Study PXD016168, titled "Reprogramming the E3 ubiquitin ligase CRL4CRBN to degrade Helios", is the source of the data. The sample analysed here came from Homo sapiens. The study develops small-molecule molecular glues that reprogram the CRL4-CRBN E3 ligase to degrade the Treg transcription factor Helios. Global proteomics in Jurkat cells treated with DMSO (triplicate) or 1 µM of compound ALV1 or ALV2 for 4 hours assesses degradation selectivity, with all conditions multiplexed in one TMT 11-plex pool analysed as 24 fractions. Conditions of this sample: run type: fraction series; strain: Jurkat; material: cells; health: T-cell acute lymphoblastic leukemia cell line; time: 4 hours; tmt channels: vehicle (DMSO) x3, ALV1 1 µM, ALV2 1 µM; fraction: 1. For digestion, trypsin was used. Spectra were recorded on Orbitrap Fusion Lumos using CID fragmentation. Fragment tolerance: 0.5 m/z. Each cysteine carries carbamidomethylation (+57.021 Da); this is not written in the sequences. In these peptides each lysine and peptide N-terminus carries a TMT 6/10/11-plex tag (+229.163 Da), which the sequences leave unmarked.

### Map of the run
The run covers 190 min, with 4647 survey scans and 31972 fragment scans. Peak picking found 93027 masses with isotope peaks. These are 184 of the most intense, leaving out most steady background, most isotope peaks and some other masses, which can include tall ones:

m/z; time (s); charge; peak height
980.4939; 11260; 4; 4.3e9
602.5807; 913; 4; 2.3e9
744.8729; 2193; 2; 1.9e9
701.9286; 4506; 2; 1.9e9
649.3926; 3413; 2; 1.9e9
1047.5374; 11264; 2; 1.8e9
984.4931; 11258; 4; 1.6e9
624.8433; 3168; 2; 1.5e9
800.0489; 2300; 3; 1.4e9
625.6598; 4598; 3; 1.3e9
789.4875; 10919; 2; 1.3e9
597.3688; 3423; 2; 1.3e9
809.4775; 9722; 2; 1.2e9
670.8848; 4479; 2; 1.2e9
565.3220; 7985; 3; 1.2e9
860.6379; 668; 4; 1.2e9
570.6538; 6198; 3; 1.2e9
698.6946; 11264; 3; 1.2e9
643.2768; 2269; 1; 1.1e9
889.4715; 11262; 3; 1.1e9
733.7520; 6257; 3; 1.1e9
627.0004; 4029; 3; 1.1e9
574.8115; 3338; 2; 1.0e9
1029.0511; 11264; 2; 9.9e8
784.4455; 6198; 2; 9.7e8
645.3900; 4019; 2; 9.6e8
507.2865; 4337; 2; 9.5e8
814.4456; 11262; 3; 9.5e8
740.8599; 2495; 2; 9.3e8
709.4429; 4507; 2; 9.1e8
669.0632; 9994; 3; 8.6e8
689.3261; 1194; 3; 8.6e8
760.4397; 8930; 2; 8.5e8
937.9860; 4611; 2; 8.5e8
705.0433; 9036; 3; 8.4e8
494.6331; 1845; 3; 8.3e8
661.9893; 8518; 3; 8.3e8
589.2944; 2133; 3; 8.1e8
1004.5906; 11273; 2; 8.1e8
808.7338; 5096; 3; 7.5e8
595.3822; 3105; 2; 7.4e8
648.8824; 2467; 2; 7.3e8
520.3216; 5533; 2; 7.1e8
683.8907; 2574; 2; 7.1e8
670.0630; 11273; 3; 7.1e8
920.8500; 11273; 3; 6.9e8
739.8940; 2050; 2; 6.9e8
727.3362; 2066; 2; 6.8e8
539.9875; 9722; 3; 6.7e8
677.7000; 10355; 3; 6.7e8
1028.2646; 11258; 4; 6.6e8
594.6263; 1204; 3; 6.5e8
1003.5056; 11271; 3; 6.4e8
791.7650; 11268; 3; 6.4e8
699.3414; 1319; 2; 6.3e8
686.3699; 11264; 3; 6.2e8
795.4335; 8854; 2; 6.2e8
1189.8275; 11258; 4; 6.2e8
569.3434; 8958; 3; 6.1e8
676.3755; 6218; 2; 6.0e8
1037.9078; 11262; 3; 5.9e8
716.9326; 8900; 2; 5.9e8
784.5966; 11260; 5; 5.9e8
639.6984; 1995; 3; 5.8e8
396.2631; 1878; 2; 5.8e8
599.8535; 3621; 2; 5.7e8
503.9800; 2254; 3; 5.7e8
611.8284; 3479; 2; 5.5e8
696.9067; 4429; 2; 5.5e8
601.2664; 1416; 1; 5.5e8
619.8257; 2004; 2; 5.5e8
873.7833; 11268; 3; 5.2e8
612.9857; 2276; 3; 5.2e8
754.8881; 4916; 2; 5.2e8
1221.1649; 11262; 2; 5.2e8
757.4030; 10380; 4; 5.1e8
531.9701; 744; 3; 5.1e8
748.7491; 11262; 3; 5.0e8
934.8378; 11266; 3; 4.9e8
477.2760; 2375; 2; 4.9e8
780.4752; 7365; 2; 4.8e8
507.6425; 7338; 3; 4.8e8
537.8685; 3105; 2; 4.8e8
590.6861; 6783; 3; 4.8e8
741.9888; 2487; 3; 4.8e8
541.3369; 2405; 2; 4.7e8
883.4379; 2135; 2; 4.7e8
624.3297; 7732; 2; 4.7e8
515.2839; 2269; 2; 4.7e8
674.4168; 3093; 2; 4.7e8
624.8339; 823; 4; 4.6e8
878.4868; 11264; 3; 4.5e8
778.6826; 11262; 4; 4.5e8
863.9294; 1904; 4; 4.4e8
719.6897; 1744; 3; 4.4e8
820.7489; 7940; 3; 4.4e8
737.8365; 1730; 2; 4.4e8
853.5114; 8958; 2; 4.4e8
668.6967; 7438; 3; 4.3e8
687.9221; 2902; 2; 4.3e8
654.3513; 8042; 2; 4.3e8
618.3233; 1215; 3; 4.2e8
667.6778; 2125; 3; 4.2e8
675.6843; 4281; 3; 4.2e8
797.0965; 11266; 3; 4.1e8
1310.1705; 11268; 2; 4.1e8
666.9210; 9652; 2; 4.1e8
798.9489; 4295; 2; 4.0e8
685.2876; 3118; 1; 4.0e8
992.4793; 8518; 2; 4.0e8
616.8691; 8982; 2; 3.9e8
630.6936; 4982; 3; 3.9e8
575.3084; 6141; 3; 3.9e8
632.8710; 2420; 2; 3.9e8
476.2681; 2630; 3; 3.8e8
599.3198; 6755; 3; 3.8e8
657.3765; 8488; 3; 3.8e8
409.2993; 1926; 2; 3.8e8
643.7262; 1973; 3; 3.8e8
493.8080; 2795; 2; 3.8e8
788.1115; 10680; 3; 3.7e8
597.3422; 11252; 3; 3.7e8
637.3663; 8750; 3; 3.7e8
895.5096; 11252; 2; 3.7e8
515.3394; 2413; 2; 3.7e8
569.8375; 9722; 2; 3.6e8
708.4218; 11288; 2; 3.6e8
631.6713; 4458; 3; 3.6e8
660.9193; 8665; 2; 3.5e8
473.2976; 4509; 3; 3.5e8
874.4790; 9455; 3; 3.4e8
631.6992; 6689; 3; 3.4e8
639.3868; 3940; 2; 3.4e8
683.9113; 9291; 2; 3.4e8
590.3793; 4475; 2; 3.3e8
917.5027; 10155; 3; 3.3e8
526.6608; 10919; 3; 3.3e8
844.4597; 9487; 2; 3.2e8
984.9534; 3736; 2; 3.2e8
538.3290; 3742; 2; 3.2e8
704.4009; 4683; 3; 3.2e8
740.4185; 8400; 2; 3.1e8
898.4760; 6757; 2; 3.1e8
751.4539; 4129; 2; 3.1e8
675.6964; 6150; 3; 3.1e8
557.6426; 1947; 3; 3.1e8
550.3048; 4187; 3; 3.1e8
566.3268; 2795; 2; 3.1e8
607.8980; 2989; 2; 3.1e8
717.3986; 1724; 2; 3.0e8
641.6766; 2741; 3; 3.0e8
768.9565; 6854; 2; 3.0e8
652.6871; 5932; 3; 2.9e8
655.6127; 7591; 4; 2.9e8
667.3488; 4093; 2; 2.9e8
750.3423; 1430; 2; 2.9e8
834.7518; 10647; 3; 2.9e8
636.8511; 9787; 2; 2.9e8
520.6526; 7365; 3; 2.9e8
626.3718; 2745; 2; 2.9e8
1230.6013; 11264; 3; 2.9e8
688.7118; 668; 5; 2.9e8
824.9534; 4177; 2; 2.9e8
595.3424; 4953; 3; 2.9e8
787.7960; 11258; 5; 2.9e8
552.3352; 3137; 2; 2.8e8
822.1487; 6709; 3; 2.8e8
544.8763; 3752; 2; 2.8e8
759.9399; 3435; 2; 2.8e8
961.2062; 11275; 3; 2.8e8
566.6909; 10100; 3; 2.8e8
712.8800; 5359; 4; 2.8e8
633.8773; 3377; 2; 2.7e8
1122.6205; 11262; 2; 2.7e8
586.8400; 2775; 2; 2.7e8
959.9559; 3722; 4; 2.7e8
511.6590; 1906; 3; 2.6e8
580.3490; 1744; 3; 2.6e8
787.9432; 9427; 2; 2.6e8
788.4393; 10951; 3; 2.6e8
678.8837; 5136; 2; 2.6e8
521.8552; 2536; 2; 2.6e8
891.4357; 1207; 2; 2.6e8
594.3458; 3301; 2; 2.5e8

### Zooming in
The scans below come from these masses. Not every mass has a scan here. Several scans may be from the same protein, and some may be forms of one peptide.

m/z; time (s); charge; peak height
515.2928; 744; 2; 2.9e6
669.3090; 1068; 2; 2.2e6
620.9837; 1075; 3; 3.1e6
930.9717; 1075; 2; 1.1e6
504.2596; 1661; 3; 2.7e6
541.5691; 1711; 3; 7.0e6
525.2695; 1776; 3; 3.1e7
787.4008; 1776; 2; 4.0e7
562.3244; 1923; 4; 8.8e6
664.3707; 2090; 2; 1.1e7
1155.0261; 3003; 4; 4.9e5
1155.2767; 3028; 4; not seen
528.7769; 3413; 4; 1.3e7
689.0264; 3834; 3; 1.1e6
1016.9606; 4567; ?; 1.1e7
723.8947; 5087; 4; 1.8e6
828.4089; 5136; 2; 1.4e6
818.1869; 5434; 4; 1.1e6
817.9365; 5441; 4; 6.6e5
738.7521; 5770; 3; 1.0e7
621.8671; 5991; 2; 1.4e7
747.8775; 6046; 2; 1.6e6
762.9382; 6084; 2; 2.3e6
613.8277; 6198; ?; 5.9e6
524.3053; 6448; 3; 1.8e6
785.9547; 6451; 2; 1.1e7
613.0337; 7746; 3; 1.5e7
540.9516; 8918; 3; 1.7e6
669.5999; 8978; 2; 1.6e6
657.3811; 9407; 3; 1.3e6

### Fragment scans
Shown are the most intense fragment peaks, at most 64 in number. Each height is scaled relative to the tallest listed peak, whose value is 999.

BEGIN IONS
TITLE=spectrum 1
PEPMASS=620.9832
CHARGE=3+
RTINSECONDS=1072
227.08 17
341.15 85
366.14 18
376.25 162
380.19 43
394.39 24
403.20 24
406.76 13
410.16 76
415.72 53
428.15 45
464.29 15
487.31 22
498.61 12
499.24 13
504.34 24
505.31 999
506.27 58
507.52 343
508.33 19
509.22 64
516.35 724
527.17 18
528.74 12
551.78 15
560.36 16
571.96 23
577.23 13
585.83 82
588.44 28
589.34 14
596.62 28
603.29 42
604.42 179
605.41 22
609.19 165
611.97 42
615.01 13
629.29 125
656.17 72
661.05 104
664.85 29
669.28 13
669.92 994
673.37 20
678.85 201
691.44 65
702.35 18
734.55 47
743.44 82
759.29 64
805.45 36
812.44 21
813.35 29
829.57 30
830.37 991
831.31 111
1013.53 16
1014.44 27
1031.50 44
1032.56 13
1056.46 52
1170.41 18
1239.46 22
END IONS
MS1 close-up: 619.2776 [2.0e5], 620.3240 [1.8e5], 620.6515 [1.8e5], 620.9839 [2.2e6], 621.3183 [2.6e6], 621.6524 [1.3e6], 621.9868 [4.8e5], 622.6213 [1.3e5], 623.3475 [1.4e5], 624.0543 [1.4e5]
What each peak is:
376.25 → y1 +K
505.31 → y2 +E
604.42 → y3 +V
691.44 → y4 +S
805.45 → y5 +N
403.20 → y5^2
1031.50 → y7 +PE
516.35 → y7^2
702.35 → b4
759.29 → b5 +G
830.37 → b6 +A
415.72 → b6^2
1056.46 → b8 +PE
585.83 → b9^2 +N
629.29 → b10^2 +S
678.85 → b11^2 +V
743.44 → b12^2 +E
487.31 → y2-18
507.52 → y7-18^2
812.44 → b6-18
813.35 → b6-17
1239.46 → b10-18
669.92 → b11-18^2
506.27 → y2+i
605.41 → y3+i
831.31 → b6+i
1032.56 → y7+i
Peptide call: NEDNGAPENSVEK (confidence 99%)

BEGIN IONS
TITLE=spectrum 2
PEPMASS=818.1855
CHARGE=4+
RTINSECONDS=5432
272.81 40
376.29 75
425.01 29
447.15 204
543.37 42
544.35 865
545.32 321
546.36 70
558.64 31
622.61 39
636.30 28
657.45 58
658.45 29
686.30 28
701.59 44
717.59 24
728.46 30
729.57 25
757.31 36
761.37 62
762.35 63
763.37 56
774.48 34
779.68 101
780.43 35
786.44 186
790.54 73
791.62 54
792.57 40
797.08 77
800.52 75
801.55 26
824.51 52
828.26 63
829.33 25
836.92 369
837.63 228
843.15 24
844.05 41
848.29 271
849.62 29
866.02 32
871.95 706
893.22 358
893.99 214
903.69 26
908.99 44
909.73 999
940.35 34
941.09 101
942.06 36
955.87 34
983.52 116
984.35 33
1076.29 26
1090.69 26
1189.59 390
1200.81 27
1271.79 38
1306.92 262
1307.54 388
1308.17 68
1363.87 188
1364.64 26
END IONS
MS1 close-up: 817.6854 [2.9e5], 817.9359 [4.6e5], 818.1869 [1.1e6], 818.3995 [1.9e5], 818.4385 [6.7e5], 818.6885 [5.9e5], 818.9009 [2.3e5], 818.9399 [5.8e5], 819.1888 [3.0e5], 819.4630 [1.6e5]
What each peak is:
376.29 → y1 +K
447.15 → y2 +A
544.35 → y3 +P
272.81 → y3^2
657.45 → y4 +I
728.46 → y5 +A
848.29 → b6
779.68 → b14^2
893.22 → b17^2 +AGV
941.09 → b18^2 +P
1306.92 → b26^2
545.32 → y3+i
658.45 → y4+i
Peptide call: HAPSPEPAVQGTGVAGVPEESGDAAAIPAK at M+1 (confidence 40%) / HAPSPEPAVQ[Deamidated]GTGVAGVPEESGDAAAIPAK (confidence 30%) / LSNQGDQKGSTYSRHNEFSEVAK (confidence 5%) / other (confidence 25%)

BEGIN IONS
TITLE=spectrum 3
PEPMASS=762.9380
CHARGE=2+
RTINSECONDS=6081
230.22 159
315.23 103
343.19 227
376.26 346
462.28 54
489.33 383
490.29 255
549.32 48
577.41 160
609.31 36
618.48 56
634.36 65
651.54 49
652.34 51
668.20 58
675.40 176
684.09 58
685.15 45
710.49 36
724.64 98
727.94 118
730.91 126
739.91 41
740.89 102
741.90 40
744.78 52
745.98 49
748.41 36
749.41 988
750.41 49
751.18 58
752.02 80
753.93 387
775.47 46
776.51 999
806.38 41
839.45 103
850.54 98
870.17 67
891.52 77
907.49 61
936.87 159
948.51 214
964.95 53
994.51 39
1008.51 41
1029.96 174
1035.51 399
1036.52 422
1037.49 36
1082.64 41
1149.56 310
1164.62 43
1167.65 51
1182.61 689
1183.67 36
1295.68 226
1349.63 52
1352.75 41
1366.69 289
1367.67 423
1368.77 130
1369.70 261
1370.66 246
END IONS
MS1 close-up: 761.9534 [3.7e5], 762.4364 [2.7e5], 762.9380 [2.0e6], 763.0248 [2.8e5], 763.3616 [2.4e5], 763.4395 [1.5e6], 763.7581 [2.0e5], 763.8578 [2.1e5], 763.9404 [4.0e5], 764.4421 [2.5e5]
What each peak is:
376.26 → y1 +K
489.33 → y2 +I
618.48 → y3 +E
675.40 → y4 +G
776.51 → y5 +T
891.52 → y6 +D
948.51 → y7 +G
1035.51 → y8 +S
1182.61 → y9 +F
343.19 → b1 +L
490.29 → b2 +F
577.41 → b3 +S
634.36 → b4 +G
749.41 → b5 +D
850.54 → b6 +T
907.49 → b7 +G
1036.52 → b8 +E
1149.56 → b9 +I
1164.62 → y9-18
315.23 → a1
462.28 → a2
549.32 → a3
1008.51 → a8
753.93 → parent-18^2
750.41 → b5+i
1037.49 → b8+i
1183.67 → y9+i
Peptide call: LFSGDTGEIK (confidence 99%)

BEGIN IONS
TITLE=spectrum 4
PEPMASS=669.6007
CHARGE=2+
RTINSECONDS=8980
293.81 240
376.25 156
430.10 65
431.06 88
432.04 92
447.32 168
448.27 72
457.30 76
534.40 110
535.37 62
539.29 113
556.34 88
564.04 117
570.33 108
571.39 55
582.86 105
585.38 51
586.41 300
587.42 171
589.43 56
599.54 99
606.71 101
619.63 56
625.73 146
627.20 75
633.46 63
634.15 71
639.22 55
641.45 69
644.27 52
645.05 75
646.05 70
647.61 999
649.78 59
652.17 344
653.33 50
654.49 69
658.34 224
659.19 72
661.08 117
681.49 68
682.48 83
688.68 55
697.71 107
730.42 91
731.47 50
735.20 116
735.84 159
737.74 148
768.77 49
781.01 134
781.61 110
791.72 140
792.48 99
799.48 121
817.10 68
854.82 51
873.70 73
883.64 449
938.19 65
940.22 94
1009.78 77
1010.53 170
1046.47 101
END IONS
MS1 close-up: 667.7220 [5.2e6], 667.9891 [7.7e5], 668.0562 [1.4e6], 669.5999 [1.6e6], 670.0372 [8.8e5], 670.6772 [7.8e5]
What each peak is: no ion series assigned
Peptide call: no reliable match

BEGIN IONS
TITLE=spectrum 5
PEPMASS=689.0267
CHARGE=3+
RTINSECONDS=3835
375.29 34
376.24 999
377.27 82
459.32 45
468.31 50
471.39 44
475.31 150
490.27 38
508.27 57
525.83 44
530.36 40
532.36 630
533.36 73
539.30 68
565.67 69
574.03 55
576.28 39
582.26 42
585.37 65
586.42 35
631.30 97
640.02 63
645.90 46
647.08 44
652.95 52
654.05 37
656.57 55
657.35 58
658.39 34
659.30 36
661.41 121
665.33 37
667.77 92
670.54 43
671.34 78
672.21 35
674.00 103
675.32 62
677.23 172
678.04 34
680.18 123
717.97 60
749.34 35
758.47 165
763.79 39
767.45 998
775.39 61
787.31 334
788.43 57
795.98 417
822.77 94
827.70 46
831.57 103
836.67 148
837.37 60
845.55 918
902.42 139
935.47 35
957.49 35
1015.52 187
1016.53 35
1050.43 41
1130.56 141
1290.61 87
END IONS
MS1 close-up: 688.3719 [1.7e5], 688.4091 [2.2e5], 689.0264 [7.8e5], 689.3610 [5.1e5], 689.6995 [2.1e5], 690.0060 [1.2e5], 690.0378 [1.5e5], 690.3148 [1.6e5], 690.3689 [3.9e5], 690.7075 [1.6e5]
What each peak is:
376.24 → y1 +K
475.31 → y2 +V
532.36 → y3 +G
661.41 → y4 +E
775.39 → y5 +N
935.47 → y6 +C
468.31 → y6^2
1050.43 → y7 +D
525.83 → y7^2
582.26 → y8^2 +L
640.02 → y9^2 +D
471.39 → b2 +QL
585.37 → b3 +N
902.42 → b6 +TTD
1015.52 → b7 +L
508.27 → b7^2
1130.56 → b8 +D
1290.61 → b9 +C
645.90 → b9^2
767.45 → b11^2 +NE
795.98 → b12^2 +G
845.55 → b13^2 +V
631.30 → y9-17^2 or y9-18^2
758.47 → b11-18^2 or y5-17
787.31 → b5 or b12-18^2
377.27 → y1+i
533.36 → y3+i
1016.53 → b7+i
Peptide call: QLNTTDLDCNEGVK (confidence 99%)

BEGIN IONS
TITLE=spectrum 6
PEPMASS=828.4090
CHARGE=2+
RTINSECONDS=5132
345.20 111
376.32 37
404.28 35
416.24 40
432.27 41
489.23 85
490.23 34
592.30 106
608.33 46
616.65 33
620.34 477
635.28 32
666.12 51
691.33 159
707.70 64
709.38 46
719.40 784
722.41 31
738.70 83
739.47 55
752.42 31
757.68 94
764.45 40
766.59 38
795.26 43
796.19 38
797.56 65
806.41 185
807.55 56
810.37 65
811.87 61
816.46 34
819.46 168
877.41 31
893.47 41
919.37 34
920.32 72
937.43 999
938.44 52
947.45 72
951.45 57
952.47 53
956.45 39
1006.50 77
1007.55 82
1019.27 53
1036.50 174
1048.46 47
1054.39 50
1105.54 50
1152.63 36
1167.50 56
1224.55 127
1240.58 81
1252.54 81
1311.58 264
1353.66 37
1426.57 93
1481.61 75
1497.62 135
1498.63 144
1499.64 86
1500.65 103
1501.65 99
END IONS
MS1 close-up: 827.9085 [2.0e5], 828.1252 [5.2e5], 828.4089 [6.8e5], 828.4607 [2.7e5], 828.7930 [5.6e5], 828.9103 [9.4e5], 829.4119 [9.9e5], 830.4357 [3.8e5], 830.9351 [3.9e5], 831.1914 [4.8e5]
What each peak is:
608.33 → y5
709.38 → y6 +T
937.43 → y8 +PM
1036.50 → y9 +V
1167.50 → y10 +M
1224.55 → y11 +G
1311.58 → y12 +S
345.20 → b1 +D
432.27 → b2 +S
489.23 → b3 +G
620.34 → b4 +M
719.40 → b5 +V
816.46 → b6 +P
947.45 → b7 +M
1048.46 → b8 +T
1105.54 → b9 +G
1252.54 → b10 +F
1353.66 → b11 +T
1481.61 → b12 +Q
919.37 → y8-18
920.32 → y8-17
592.30 → a4
691.33 → a5 or y6-18
819.46 → parent-18^2
490.23 → b3+i
938.44 → y8+i
Peptide call: DSGMVPMTGFTQR (confidence 99%)

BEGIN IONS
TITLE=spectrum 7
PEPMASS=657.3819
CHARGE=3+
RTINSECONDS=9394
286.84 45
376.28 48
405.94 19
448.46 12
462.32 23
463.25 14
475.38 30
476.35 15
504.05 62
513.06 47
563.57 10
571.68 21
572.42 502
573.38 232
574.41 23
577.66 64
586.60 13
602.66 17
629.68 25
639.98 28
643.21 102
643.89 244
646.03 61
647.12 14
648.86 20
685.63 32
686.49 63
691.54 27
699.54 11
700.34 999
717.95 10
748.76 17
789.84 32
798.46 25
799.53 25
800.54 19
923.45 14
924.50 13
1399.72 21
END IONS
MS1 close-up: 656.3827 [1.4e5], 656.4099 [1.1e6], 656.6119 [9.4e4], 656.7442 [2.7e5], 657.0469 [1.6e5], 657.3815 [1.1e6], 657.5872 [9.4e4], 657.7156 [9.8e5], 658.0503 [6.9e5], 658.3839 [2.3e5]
What each peak is:
376.28 → y1 +K
475.38 → y2 +V
572.42 → y3 +P
286.84 → y3^2
685.63 → y4 +L
462.32 → b5^2
513.06 → b6^2 +T
643.21 → b8^2 +FN
700.34 → b9^2 +L
573.38 → y3+i
Peptide call: HWQEITFNLPVK (confidence 99%)

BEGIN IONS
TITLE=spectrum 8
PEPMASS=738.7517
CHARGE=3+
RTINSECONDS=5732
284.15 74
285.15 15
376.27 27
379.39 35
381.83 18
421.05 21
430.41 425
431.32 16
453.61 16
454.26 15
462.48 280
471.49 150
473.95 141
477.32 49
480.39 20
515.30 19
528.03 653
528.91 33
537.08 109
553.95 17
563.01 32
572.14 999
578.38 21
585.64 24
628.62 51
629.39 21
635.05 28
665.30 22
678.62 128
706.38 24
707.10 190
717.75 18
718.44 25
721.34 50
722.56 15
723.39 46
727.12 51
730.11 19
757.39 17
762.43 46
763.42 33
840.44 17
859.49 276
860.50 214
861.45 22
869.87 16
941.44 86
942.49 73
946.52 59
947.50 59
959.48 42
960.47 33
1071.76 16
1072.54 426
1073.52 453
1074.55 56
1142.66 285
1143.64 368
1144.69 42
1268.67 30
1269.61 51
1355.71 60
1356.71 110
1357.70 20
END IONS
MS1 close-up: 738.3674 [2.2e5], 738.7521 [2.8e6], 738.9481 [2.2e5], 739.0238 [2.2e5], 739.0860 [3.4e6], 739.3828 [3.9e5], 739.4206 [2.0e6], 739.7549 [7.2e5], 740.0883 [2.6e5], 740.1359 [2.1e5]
What each peak is:
376.27 → y1 +K
477.32 → y2 +T
578.38 → y3 +T
665.30 → y4 +S
762.43 → y5 +P
859.49 → y6 +P
430.41 → y6^2
946.52 → y7 +S
473.95 → y7^2
1142.66 → y9 +PV
572.14 → y9^2
628.62 → y10^2 +I
1356.71 → y11 +T
515.30 → b3 +DGL
757.39 → b5 +NQ
959.48 → b7 +TT
1072.54 → b8 +I
537.08 → b8^2
1268.67 → b10 +PV
635.05 → b10^2
1355.71 → b11 +S
678.62 → b11^2
727.12 → b12^2 +P
941.44 → b7-18
528.03 → b8-18^2
1357.70 → y11+i
Peptide call: DGLNQTTIPVSPPSTTK (confidence 99%)

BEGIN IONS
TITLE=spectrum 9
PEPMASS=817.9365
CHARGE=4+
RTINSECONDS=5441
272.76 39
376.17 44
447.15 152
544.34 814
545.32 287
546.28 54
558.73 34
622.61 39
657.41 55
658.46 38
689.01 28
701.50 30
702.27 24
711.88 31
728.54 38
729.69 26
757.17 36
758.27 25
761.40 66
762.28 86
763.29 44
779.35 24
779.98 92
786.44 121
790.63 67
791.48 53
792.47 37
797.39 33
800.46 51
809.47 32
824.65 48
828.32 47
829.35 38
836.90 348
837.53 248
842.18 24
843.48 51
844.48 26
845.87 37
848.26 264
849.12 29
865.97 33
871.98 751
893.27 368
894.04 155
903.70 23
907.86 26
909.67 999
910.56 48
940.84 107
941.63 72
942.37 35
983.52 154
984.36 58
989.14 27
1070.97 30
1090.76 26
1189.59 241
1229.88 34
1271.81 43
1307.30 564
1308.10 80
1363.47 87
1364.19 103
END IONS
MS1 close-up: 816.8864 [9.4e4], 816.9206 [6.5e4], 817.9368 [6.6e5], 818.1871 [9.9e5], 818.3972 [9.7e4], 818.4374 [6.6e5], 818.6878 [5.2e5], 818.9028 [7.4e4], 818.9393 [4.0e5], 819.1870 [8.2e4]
What each peak is:
376.17 → y1 +K
447.15 → y2 +A
544.34 → y3 +P
272.76 → y3^2
657.41 → y4 +I
728.54 → y5 +A
848.26 → b6
779.35 → b14^2
843.48 → b16^2 +AG
893.27 → b17^2 +V
1363.47 → b27^2
545.32 → y3+i
849.12 → b6+i
Peptide call: HAPSPEPAVQGTGVAGVPEESGDAAAIPAK (confidence 99%)

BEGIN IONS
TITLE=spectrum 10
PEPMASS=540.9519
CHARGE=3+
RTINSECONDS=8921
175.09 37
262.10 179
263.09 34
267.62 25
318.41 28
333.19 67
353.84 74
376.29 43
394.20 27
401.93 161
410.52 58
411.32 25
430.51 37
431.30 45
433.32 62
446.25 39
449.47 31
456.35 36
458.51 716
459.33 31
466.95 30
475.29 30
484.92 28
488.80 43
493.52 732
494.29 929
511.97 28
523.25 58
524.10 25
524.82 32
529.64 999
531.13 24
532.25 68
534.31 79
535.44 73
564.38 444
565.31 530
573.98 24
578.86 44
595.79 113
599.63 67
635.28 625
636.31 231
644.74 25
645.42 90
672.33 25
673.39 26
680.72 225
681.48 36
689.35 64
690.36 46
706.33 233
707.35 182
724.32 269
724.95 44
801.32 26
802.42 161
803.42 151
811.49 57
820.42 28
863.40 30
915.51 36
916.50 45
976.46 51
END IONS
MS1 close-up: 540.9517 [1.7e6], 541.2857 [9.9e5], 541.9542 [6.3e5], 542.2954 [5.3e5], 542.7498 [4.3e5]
What each peak is:
175.09 → y1 +R
262.10 → y2 +S
333.19 → y3 +A
564.38 → y5 +AC
635.28 → y6 +A
706.33 → y7 +A
353.84 → y7^2
466.95 → y9^2 +LL
689.35 → b4
802.42 → b5 +L
915.51 → b6 +L
458.51 → b6^2
493.52 → b7^2 +A
529.64 → b8^2 +A
565.31 → b9^2 +A
680.72 → b11^2 +CA
724.32 → b12^2 +S
401.93 → b5^2 or y8-17^2
636.31 → y6+i
Peptide call: CLGELLAAACASR (confidence 99%)

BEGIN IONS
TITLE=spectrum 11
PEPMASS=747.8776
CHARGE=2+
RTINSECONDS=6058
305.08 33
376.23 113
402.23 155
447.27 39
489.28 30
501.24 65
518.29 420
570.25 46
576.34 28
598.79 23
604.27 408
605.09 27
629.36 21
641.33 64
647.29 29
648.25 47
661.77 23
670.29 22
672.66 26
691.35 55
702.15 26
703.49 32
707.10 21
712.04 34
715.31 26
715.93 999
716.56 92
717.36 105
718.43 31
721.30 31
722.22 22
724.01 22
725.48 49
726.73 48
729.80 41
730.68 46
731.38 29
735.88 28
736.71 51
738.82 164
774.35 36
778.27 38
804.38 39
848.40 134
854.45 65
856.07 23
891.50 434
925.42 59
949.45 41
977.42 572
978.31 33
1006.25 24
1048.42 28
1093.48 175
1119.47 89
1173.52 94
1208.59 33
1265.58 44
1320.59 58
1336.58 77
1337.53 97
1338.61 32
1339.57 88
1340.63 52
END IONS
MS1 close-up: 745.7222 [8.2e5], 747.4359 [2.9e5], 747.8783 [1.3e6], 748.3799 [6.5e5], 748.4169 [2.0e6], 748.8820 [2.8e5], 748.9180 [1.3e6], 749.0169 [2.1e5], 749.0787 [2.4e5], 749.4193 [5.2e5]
What each peak is:
518.29 → y4
647.29 → y5 +E
891.50 → y7 +LM
1093.48 → y9 +SD
1208.59 → y10 +D
402.23 → b2 +GD
489.28 → b3 +S
604.27 → b4 +D
717.36 → b5 +L
848.40 → b6 +M
977.42 → b7 +E
1173.52 → b9 +PV
1320.59 → b10 +F
305.08 → y2-17
501.24 → y4-17
629.36 → y5-18
576.34 → a4
949.45 → a7
738.82 → parent-18^2
605.09 → b4+i
718.43 → b5+i
978.31 → b7+i
Peptide call: GDSDLMEPVFR (confidence 99%)

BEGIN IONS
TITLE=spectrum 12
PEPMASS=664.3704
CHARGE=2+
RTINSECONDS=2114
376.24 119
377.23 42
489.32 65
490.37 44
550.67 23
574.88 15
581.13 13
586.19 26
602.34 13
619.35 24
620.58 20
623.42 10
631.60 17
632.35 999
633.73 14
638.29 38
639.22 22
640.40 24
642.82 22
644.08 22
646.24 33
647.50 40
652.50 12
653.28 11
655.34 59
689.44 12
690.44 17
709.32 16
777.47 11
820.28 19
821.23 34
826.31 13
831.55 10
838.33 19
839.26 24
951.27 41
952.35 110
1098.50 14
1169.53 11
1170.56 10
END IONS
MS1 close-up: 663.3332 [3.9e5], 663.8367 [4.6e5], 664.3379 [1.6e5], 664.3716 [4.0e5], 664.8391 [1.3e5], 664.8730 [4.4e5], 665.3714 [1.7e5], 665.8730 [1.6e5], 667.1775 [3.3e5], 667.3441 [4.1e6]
What each peak is:
376.24 → y1 +K
619.35 → b3 +PYE
952.35 → b6 +SVM[Oxidation]
655.34 → parent-18^2
377.23 → y1+i
Peptide call: PYESVM[Oxidation]K (confidence 55%) / M[Oxidation]LESVM[Oxidation]K (confidence 5%) / other (confidence 40%)

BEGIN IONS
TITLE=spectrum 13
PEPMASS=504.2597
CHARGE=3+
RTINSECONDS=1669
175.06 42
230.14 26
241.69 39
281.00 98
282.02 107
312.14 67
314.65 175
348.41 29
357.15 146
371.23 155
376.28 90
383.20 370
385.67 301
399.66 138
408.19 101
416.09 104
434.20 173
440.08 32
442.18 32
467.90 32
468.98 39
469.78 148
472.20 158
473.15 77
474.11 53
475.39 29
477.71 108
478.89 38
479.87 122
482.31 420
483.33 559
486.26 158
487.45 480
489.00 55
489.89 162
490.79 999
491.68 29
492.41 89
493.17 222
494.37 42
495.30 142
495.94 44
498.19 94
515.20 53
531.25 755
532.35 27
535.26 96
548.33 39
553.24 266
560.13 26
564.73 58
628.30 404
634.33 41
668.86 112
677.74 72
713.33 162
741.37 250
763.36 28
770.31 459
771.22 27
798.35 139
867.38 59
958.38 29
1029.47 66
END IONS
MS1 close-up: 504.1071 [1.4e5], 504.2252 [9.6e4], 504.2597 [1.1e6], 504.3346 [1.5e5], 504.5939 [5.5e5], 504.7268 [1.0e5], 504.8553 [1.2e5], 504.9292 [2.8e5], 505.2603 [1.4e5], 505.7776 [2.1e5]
What each peak is:
175.06 → y1 +R
312.14 → y2 +H
383.20 → y3 +A
482.31 → y4 +V
241.69 → y4^2
553.24 → y5 +A
713.33 → y6 +C
357.15 → y6^2
770.31 → y7 +G
385.67 → y7^2
442.18 → y8^2 +L
490.79 → y9^2 +P
548.33 → y10^2 +D
416.09 → b2 +AD
531.25 → b3 +D
628.30 → b4 +P
314.65 → b4^2
741.37 → b5 +L
371.23 → b5^2
798.35 → b6 +G
399.66 → b6^2
958.38 → b7 +C
479.87 → b7^2
1029.47 → b8 +A
515.20 → b8^2
564.73 → b9^2 +V
668.86 → b11^2 +AH
535.26 → y5-18
498.19 → parent-18^3
532.35 → b3+i
771.22 → y7+i
Peptide call: ADDPLGCAVAHR (confidence 99%)

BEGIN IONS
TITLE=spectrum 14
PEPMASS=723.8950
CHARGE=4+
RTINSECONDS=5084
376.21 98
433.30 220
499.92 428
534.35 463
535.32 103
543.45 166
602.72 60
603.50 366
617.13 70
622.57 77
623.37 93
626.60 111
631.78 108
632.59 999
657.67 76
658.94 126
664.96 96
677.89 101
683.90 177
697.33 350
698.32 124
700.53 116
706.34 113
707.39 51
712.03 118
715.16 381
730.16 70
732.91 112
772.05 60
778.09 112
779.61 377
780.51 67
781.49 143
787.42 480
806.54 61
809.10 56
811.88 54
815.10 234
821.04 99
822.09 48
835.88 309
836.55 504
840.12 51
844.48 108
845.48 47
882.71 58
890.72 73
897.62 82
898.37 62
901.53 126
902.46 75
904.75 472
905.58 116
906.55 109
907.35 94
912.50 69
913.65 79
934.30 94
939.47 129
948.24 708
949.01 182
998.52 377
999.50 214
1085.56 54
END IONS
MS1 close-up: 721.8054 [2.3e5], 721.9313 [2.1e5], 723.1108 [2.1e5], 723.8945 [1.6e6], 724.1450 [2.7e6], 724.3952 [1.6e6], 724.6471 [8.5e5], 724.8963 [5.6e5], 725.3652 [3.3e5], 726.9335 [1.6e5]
What each peak is:
376.21 → y1 +K
433.30 → y2 +G
534.35 → y3 +T
697.33 → y4 +Y
844.48 → y5 +F
901.53 → y6 +G
998.52 → y7 +P
499.92 → y7^2
1085.56 → y8 +S
543.45 → y8^2
631.78 → b6^2
779.61 → b9^2 +PVV
835.88 → b10^2 +I
904.75 → b11^2 +H
948.24 → b12^2 +S
632.59 → b12^3
664.96 → b13^3 +P
683.90 → b14^3 +G
732.91 → b15^3 +F
787.42 → b16^3 +Y
821.04 → b17^3 +T
535.32 → y3+i
698.32 → y4+i
845.48 → y5+i
902.46 → y6+i
999.50 → y7+i
Peptide call: CQEEEKPVVIHSPGFYTGK (confidence 99%)

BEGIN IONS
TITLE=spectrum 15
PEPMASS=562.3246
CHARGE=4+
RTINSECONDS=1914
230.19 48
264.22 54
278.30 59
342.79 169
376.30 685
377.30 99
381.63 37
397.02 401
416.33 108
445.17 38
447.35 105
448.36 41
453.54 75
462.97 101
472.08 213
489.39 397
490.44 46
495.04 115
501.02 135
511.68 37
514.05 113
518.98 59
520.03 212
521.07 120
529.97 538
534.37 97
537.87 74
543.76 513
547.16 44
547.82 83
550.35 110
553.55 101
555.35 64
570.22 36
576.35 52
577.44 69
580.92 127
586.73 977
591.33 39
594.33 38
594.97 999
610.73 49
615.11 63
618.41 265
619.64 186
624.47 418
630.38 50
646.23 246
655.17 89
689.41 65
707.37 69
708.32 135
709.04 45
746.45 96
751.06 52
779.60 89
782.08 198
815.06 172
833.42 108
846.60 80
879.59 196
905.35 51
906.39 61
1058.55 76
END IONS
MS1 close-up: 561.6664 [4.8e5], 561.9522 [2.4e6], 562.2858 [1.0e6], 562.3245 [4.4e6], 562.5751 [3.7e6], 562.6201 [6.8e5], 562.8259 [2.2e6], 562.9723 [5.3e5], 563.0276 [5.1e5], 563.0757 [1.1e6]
What each peak is:
376.30 → y1 +K
489.39 → y2 +I
618.41 → y3 +E
689.41 → y4 +A
746.45 → y5 +G
833.42 → y6 +S
1058.55 → y8 +PQ
529.97 → y8^2
708.32 → y9^2 +K
782.08 → y10^2 +F
846.60 → y11^2 +E
555.35 → b3 +STH
278.30 → b3^2
342.79 → b4^2 +E
416.33 → b5^2 +F
594.97 → b6^2 +K
707.37 → b8^2 +PQ
751.06 → b9^2 +S
501.02 → b9^3
779.60 → b10^2 +G
815.06 → b11^2 +A
543.76 → b11^3
879.59 → b12^2 +E
586.73 → b12^3
624.47 → b13^3 +I
377.30 → y1+i
490.44 → y2+i
Peptide call: STHEFKPQSGAEIK (confidence 99%)

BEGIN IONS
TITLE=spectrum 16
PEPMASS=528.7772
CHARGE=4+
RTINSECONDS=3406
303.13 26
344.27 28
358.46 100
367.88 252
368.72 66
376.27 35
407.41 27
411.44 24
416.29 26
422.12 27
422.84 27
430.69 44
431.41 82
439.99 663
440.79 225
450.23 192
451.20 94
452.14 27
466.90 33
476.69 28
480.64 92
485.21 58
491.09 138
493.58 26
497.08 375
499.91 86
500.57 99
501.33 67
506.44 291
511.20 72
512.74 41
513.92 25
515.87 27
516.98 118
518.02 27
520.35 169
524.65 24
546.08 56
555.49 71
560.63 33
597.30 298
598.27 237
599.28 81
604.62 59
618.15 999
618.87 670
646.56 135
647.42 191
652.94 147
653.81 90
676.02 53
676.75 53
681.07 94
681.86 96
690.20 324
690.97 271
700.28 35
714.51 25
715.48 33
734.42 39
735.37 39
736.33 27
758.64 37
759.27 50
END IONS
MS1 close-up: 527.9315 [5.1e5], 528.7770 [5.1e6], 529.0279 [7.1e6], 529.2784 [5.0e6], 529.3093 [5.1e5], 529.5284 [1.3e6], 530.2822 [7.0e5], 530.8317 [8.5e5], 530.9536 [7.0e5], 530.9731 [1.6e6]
What each peak is:
303.13 → y2 +QR
450.23 → y3 +F
597.30 → y4 +F
734.42 → y5 +H
367.88 → y5^2
439.99 → y7^2 +GS
497.08 → y8^2 +D
715.48 → b2 +KQ
358.46 → b2^2
480.64 → b4^2 +PF
618.15 → b6^2 +CD
646.56 → b7^2 +G
690.20 → b8^2 +S
681.07 → b8-18^2
Peptide call: KQPFCDGSHFFQR (confidence 99%)

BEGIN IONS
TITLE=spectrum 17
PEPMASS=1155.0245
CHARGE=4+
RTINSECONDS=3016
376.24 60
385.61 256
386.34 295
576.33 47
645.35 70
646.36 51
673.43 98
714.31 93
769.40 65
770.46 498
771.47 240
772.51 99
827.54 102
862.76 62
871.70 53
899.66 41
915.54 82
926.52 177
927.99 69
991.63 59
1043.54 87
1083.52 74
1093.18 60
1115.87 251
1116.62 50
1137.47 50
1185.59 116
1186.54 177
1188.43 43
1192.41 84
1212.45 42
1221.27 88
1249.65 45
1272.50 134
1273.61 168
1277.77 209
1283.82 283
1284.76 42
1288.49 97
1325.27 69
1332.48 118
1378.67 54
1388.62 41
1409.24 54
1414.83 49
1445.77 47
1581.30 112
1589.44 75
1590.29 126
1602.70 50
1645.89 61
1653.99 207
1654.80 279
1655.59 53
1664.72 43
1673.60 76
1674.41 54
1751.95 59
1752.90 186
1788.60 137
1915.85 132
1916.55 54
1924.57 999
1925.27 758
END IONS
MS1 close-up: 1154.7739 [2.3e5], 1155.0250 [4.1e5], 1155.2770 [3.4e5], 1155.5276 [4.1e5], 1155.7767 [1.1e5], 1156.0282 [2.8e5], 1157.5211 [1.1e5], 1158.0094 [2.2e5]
What each peak is:
376.24 → y1 +K
576.33 → y3 +TV
673.43 → y4 +P
770.46 → y5 +P
385.61 → y5^2
899.66 → y6 +E
1043.54 → y8 +SG
991.63 → y17^2
1115.87 → y29^3
1249.65 → y33^3
645.35 → b4
1186.54 → b9
1273.61 → b10 +S
1653.99 → b28^2
1924.57 → b34^2
1378.67 → y24-18^2
714.31 → a5
771.47 → y5+i
Peptide call: ASEQPEN[Deamidated]AESPDNEDGDCEETTEEAGREPVASGEPPTVK (confidence 40%) / ASEQPENAESPDN[Deamidated]EDGDCEETTEEAGREPVASGEPPTVK (confidence 30%) / ASEQPENAESPDNEDGDCEETTEEAGREPVASGEPPTVK at M+1 (confidence 15%) / other (confidence 15%)

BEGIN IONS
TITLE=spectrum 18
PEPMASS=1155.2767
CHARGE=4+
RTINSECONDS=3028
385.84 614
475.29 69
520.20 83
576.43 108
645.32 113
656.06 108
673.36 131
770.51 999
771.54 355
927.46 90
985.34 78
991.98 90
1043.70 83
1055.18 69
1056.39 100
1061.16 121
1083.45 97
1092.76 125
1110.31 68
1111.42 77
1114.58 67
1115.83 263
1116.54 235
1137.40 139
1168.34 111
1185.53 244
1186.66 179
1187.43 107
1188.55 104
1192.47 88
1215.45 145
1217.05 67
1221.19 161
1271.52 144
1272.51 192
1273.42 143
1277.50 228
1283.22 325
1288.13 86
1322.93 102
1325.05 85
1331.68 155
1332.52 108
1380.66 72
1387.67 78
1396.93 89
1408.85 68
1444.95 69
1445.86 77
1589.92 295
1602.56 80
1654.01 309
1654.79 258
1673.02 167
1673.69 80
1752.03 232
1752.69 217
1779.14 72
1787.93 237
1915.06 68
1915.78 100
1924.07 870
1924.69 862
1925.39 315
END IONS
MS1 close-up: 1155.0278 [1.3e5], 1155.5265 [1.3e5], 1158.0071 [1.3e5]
What each peak is:
475.29 → y2 +VK
576.43 → y3 +T
673.36 → y4 +P
770.51 → y5 +P
385.84 → y5^2
1043.70 → y8 +SGE
1114.58 → y9 +A
656.06 → y11^2 +PV
1092.76 → y19^2
1387.67 → y24^2
1444.95 → y25^2 +D
1673.02 → y29^2
1115.83 → y29^3
645.32 → b4
985.34 → b7 +PEN
1056.39 → b8 +A
1185.53 → b9 +E
1272.51 → b10 +S
1217.05 → b20^2
1654.01 → b28^2
1752.03 → b30^2 +PV
1924.07 → b34^2
1083.45 → y28^3 or y19-18^2
771.54 → y5+i
1186.66 → b9+i
1273.42 → b10+i
Peptide call: ASEQPENAESPDNEDGDCEETTEEAGREPVASGEPPTVK at M+2 (confidence 95%)

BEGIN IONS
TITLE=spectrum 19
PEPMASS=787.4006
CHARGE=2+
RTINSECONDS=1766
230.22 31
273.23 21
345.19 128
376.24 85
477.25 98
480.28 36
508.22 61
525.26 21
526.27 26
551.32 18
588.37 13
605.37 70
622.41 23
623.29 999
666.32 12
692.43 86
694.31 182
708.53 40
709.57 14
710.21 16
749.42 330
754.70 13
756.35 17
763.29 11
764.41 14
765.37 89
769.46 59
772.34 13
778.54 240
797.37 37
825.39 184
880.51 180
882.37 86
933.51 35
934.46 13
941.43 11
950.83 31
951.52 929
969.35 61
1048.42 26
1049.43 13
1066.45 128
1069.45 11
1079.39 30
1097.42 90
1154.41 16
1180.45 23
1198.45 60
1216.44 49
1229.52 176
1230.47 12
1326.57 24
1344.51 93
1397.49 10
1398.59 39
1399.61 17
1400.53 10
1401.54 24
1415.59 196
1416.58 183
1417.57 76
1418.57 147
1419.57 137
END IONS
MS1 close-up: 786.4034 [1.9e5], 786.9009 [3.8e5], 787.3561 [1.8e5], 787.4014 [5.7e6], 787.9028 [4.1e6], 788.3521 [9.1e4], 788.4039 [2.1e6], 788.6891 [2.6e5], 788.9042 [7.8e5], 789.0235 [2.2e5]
What each peak is:
376.24 → y1 +K
477.25 → y2 +T
605.37 → y3 +Q
692.43 → y4 +S
749.42 → y5 +G
880.51 → y6 +M
951.52 → y7 +A
1066.45 → y8 +D
1229.52 → y9 +Y
345.19 → b1 +D
508.22 → b2 +Y
623.29 → b3 +D
694.31 → b4 +A
825.39 → b5 +M
882.37 → b6 +G
969.35 → b7 +S
1097.42 → b8 +Q
1198.45 → b9 +T
933.51 → y7-18
1048.42 → y8-18
1079.39 → b8-18
1180.45 → b9-18
480.28 → a2
797.37 → a5
778.54 → parent-18^2
1230.47 → y9+i
Peptide call: DYDAMGSQTK (confidence 99%)

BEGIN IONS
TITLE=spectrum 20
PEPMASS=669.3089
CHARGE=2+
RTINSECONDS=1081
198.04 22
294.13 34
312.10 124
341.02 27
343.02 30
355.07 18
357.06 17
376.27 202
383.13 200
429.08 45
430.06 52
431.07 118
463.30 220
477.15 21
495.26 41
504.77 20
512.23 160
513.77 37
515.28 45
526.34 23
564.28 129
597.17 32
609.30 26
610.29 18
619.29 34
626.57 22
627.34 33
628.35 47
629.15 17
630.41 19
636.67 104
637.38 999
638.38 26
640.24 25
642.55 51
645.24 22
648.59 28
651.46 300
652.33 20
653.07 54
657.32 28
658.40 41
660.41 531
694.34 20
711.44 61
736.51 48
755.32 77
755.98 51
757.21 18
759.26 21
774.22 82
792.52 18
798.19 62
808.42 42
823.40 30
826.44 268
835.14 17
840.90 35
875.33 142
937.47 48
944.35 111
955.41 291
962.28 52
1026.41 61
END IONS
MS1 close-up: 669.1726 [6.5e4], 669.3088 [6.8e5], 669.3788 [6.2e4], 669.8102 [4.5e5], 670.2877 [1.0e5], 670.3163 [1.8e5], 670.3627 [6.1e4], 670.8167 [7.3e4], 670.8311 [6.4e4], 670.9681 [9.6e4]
What each peak is: no ion series assigned
Peptide call: unassigned

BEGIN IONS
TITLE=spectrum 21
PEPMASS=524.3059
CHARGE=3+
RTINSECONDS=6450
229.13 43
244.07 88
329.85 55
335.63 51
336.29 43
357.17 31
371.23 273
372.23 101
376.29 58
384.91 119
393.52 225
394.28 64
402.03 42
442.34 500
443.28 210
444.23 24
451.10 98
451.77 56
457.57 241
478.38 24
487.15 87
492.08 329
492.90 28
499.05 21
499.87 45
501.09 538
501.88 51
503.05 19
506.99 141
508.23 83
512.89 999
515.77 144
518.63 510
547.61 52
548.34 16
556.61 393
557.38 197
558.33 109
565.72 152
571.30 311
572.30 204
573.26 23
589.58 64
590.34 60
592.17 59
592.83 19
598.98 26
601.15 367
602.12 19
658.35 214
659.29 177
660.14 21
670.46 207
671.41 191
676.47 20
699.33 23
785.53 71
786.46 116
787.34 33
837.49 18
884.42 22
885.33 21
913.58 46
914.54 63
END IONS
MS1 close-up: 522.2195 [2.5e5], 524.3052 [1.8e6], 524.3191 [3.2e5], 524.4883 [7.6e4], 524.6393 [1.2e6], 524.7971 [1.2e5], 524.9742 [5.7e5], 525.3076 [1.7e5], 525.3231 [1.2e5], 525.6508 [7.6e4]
What each peak is:
371.23 → y3 +PVR
442.34 → y4 +A
571.30 → y5 +E
658.35 → y6 +S
329.85 → y6^2
786.46 → y7 +Q
451.10 → y8^2 +D
670.46 → b4
785.53 → b5 +D
913.58 → b6 +Q
457.57 → b6^2
501.09 → b7^2 +S
565.72 → b8^2 +E
601.15 → b9^2 +A
384.91 → y7-18^2
884.42 → y8-17
492.08 → b7-18^2
556.61 → b8-18^2
393.52 → y7^2 or b5^2
518.63 → parent-18^3
787.34 → y7+i
Peptide call: LTILDQSEAPVR (confidence 99%)

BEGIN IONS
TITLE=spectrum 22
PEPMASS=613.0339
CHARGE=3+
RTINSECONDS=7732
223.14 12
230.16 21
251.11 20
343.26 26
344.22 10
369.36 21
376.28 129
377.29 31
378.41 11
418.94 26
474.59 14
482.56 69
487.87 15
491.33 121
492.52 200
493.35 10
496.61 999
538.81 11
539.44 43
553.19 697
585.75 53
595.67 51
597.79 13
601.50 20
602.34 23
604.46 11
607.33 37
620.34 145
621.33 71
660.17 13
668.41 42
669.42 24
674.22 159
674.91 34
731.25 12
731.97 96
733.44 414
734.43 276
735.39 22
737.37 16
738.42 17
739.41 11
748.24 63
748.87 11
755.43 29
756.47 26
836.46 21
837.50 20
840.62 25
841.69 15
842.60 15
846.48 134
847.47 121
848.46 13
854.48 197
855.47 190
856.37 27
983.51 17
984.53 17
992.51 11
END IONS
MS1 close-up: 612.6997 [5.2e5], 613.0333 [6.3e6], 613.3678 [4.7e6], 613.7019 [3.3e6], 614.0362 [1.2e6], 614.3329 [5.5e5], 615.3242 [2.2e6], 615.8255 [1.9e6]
What each peak is:
376.28 → y1 +K
491.33 → y2 +D
620.34 → y3 +E
733.44 → y4 +L
846.48 → y5 +I
492.52 → y6^2 +H
343.26 → b1 +L
539.44 → b3 +PV
668.41 → b4 +E
755.43 → b5 +S
854.48 → b6 +V
496.61 → b7^2 +H
553.19 → b8^2 +I
674.22 → b10^2 +LE
602.34 → y3-18
836.46 → b6-18
418.94 → b6-18^2
377.29 → y1+i
621.33 → y3+i
669.42 → b4+i
Peptide call: LPVESVHILEDK (confidence 99%)

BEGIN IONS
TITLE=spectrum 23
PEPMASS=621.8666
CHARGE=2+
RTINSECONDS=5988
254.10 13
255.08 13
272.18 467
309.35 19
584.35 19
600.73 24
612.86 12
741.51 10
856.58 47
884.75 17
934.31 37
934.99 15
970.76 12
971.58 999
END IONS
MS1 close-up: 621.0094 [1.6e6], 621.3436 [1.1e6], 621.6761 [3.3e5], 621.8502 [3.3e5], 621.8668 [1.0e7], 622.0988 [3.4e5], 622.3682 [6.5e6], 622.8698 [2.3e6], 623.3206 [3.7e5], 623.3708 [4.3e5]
What each peak is:
272.18 → y2 +PR
741.51 → b5
856.58 → b6 +D
971.58 → b7 +D
Peptide call: VLSLVDDPR (confidence 90%)

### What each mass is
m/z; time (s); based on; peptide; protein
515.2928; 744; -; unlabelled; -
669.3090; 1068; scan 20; unlabelled; -
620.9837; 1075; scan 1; NEDNGAPENSVEK; LARP4
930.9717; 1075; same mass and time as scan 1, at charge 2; NEDNGAPENSVEK; LARP4
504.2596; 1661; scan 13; ADDPLGCAVAHR; TONSL
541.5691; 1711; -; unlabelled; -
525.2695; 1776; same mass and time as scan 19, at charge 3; DYDAMGSQTK; RUVBL2
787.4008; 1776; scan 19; DYDAMGSQTK; RUVBL2
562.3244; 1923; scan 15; STHEFKPQSGAEIK; BUB1
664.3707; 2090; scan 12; PYESVM[Oxidation]K (uncertain); -
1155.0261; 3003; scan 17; ASEQPEN[Deamidated]AESPDNEDGDCEETTEEAGREPVASGEPPTVK (only a guess); TXLNB, if the peptide is right
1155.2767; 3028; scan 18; ASEQPENAESPDNEDGDCEETTEEAGREPVASGEPPTVK at M+2; TXLNB
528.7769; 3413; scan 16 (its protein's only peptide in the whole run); KQPFCDGSHFFQR; CISD3 (rests on one peptide)
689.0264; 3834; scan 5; QLNTTDLDCNEGVK; MRPL37
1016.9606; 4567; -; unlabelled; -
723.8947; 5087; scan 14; CQEEEKPVVIHSPGFYTGK; TRAF6
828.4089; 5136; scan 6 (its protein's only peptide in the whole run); DSGMVPMTGFTQR; MKLN1 (rests on one peptide)
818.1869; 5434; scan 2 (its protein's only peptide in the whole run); HAPSPEPAVQGTGVAGVPEESGDAAAIPAK at M+1 (only a guess); UNG, if the peptide is right (rests on one peptide)
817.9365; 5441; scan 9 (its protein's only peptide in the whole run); HAPSPEPAVQGTGVAGVPEESGDAAAIPAK; UNG (rests on one peptide)
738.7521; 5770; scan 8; DGLNQTTIPVSPPSTTK; LARP4
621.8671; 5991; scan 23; VLSLVDDPR; MRPL37
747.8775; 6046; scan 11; GDSDLMEPVFR; TONSL
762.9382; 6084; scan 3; LFSGDTGEIK; RUVBL2
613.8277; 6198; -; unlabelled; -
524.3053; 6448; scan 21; LTILDQSEAPVR; TRAF6
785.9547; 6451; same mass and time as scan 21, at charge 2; LTILDQSEAPVR; TRAF6
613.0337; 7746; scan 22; LPVESVHILEDK; BUB1
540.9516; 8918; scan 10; CLGELLAAACASR; SAPCD2
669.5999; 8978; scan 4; unlabelled; -
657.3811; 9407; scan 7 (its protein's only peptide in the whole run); HWQEITFNLPVK; ALG6 (rests on one peptide)

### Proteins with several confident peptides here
- Scans 1 and 8: 2 peptides of La-related protein 4 (LARP4, Q71RC2). These scans cover residues 573-589 and 651-663 of its 724 residues.
- Scans 3 and 19: 2 peptides of RuvB-like 2 (RUVBL2, Q9Y230). These scans cover residues 214-223 and 260-269 of its 463 residues.
- Scans 5 and 23: 2 peptides of Large ribosomal subunit protein mL37 (MRPL37, Q9BZE1). These scans cover residues 136-144 and 358-371 of its 423 residues.
- Scans 11 and 13: 2 peptides of Tonsoku-like protein (TONSL, Q96HA7). These scans cover residues 60-71 and 1231-1241 of its 1378 residues.
- Scans 14 and 21: 2 peptides of TNF receptor-associated factor 6 (TRAF6, Q9Y4K3). These scans cover residues 366-384 and 432-443 of its 522 residues.
- Scans 15 and 22: 2 peptides of Mitotic checkpoint serine/threonine-protein kinase BUB1 (BUB1, O43683). These scans cover residues 411-424 and 614-625 of its 1085 residues.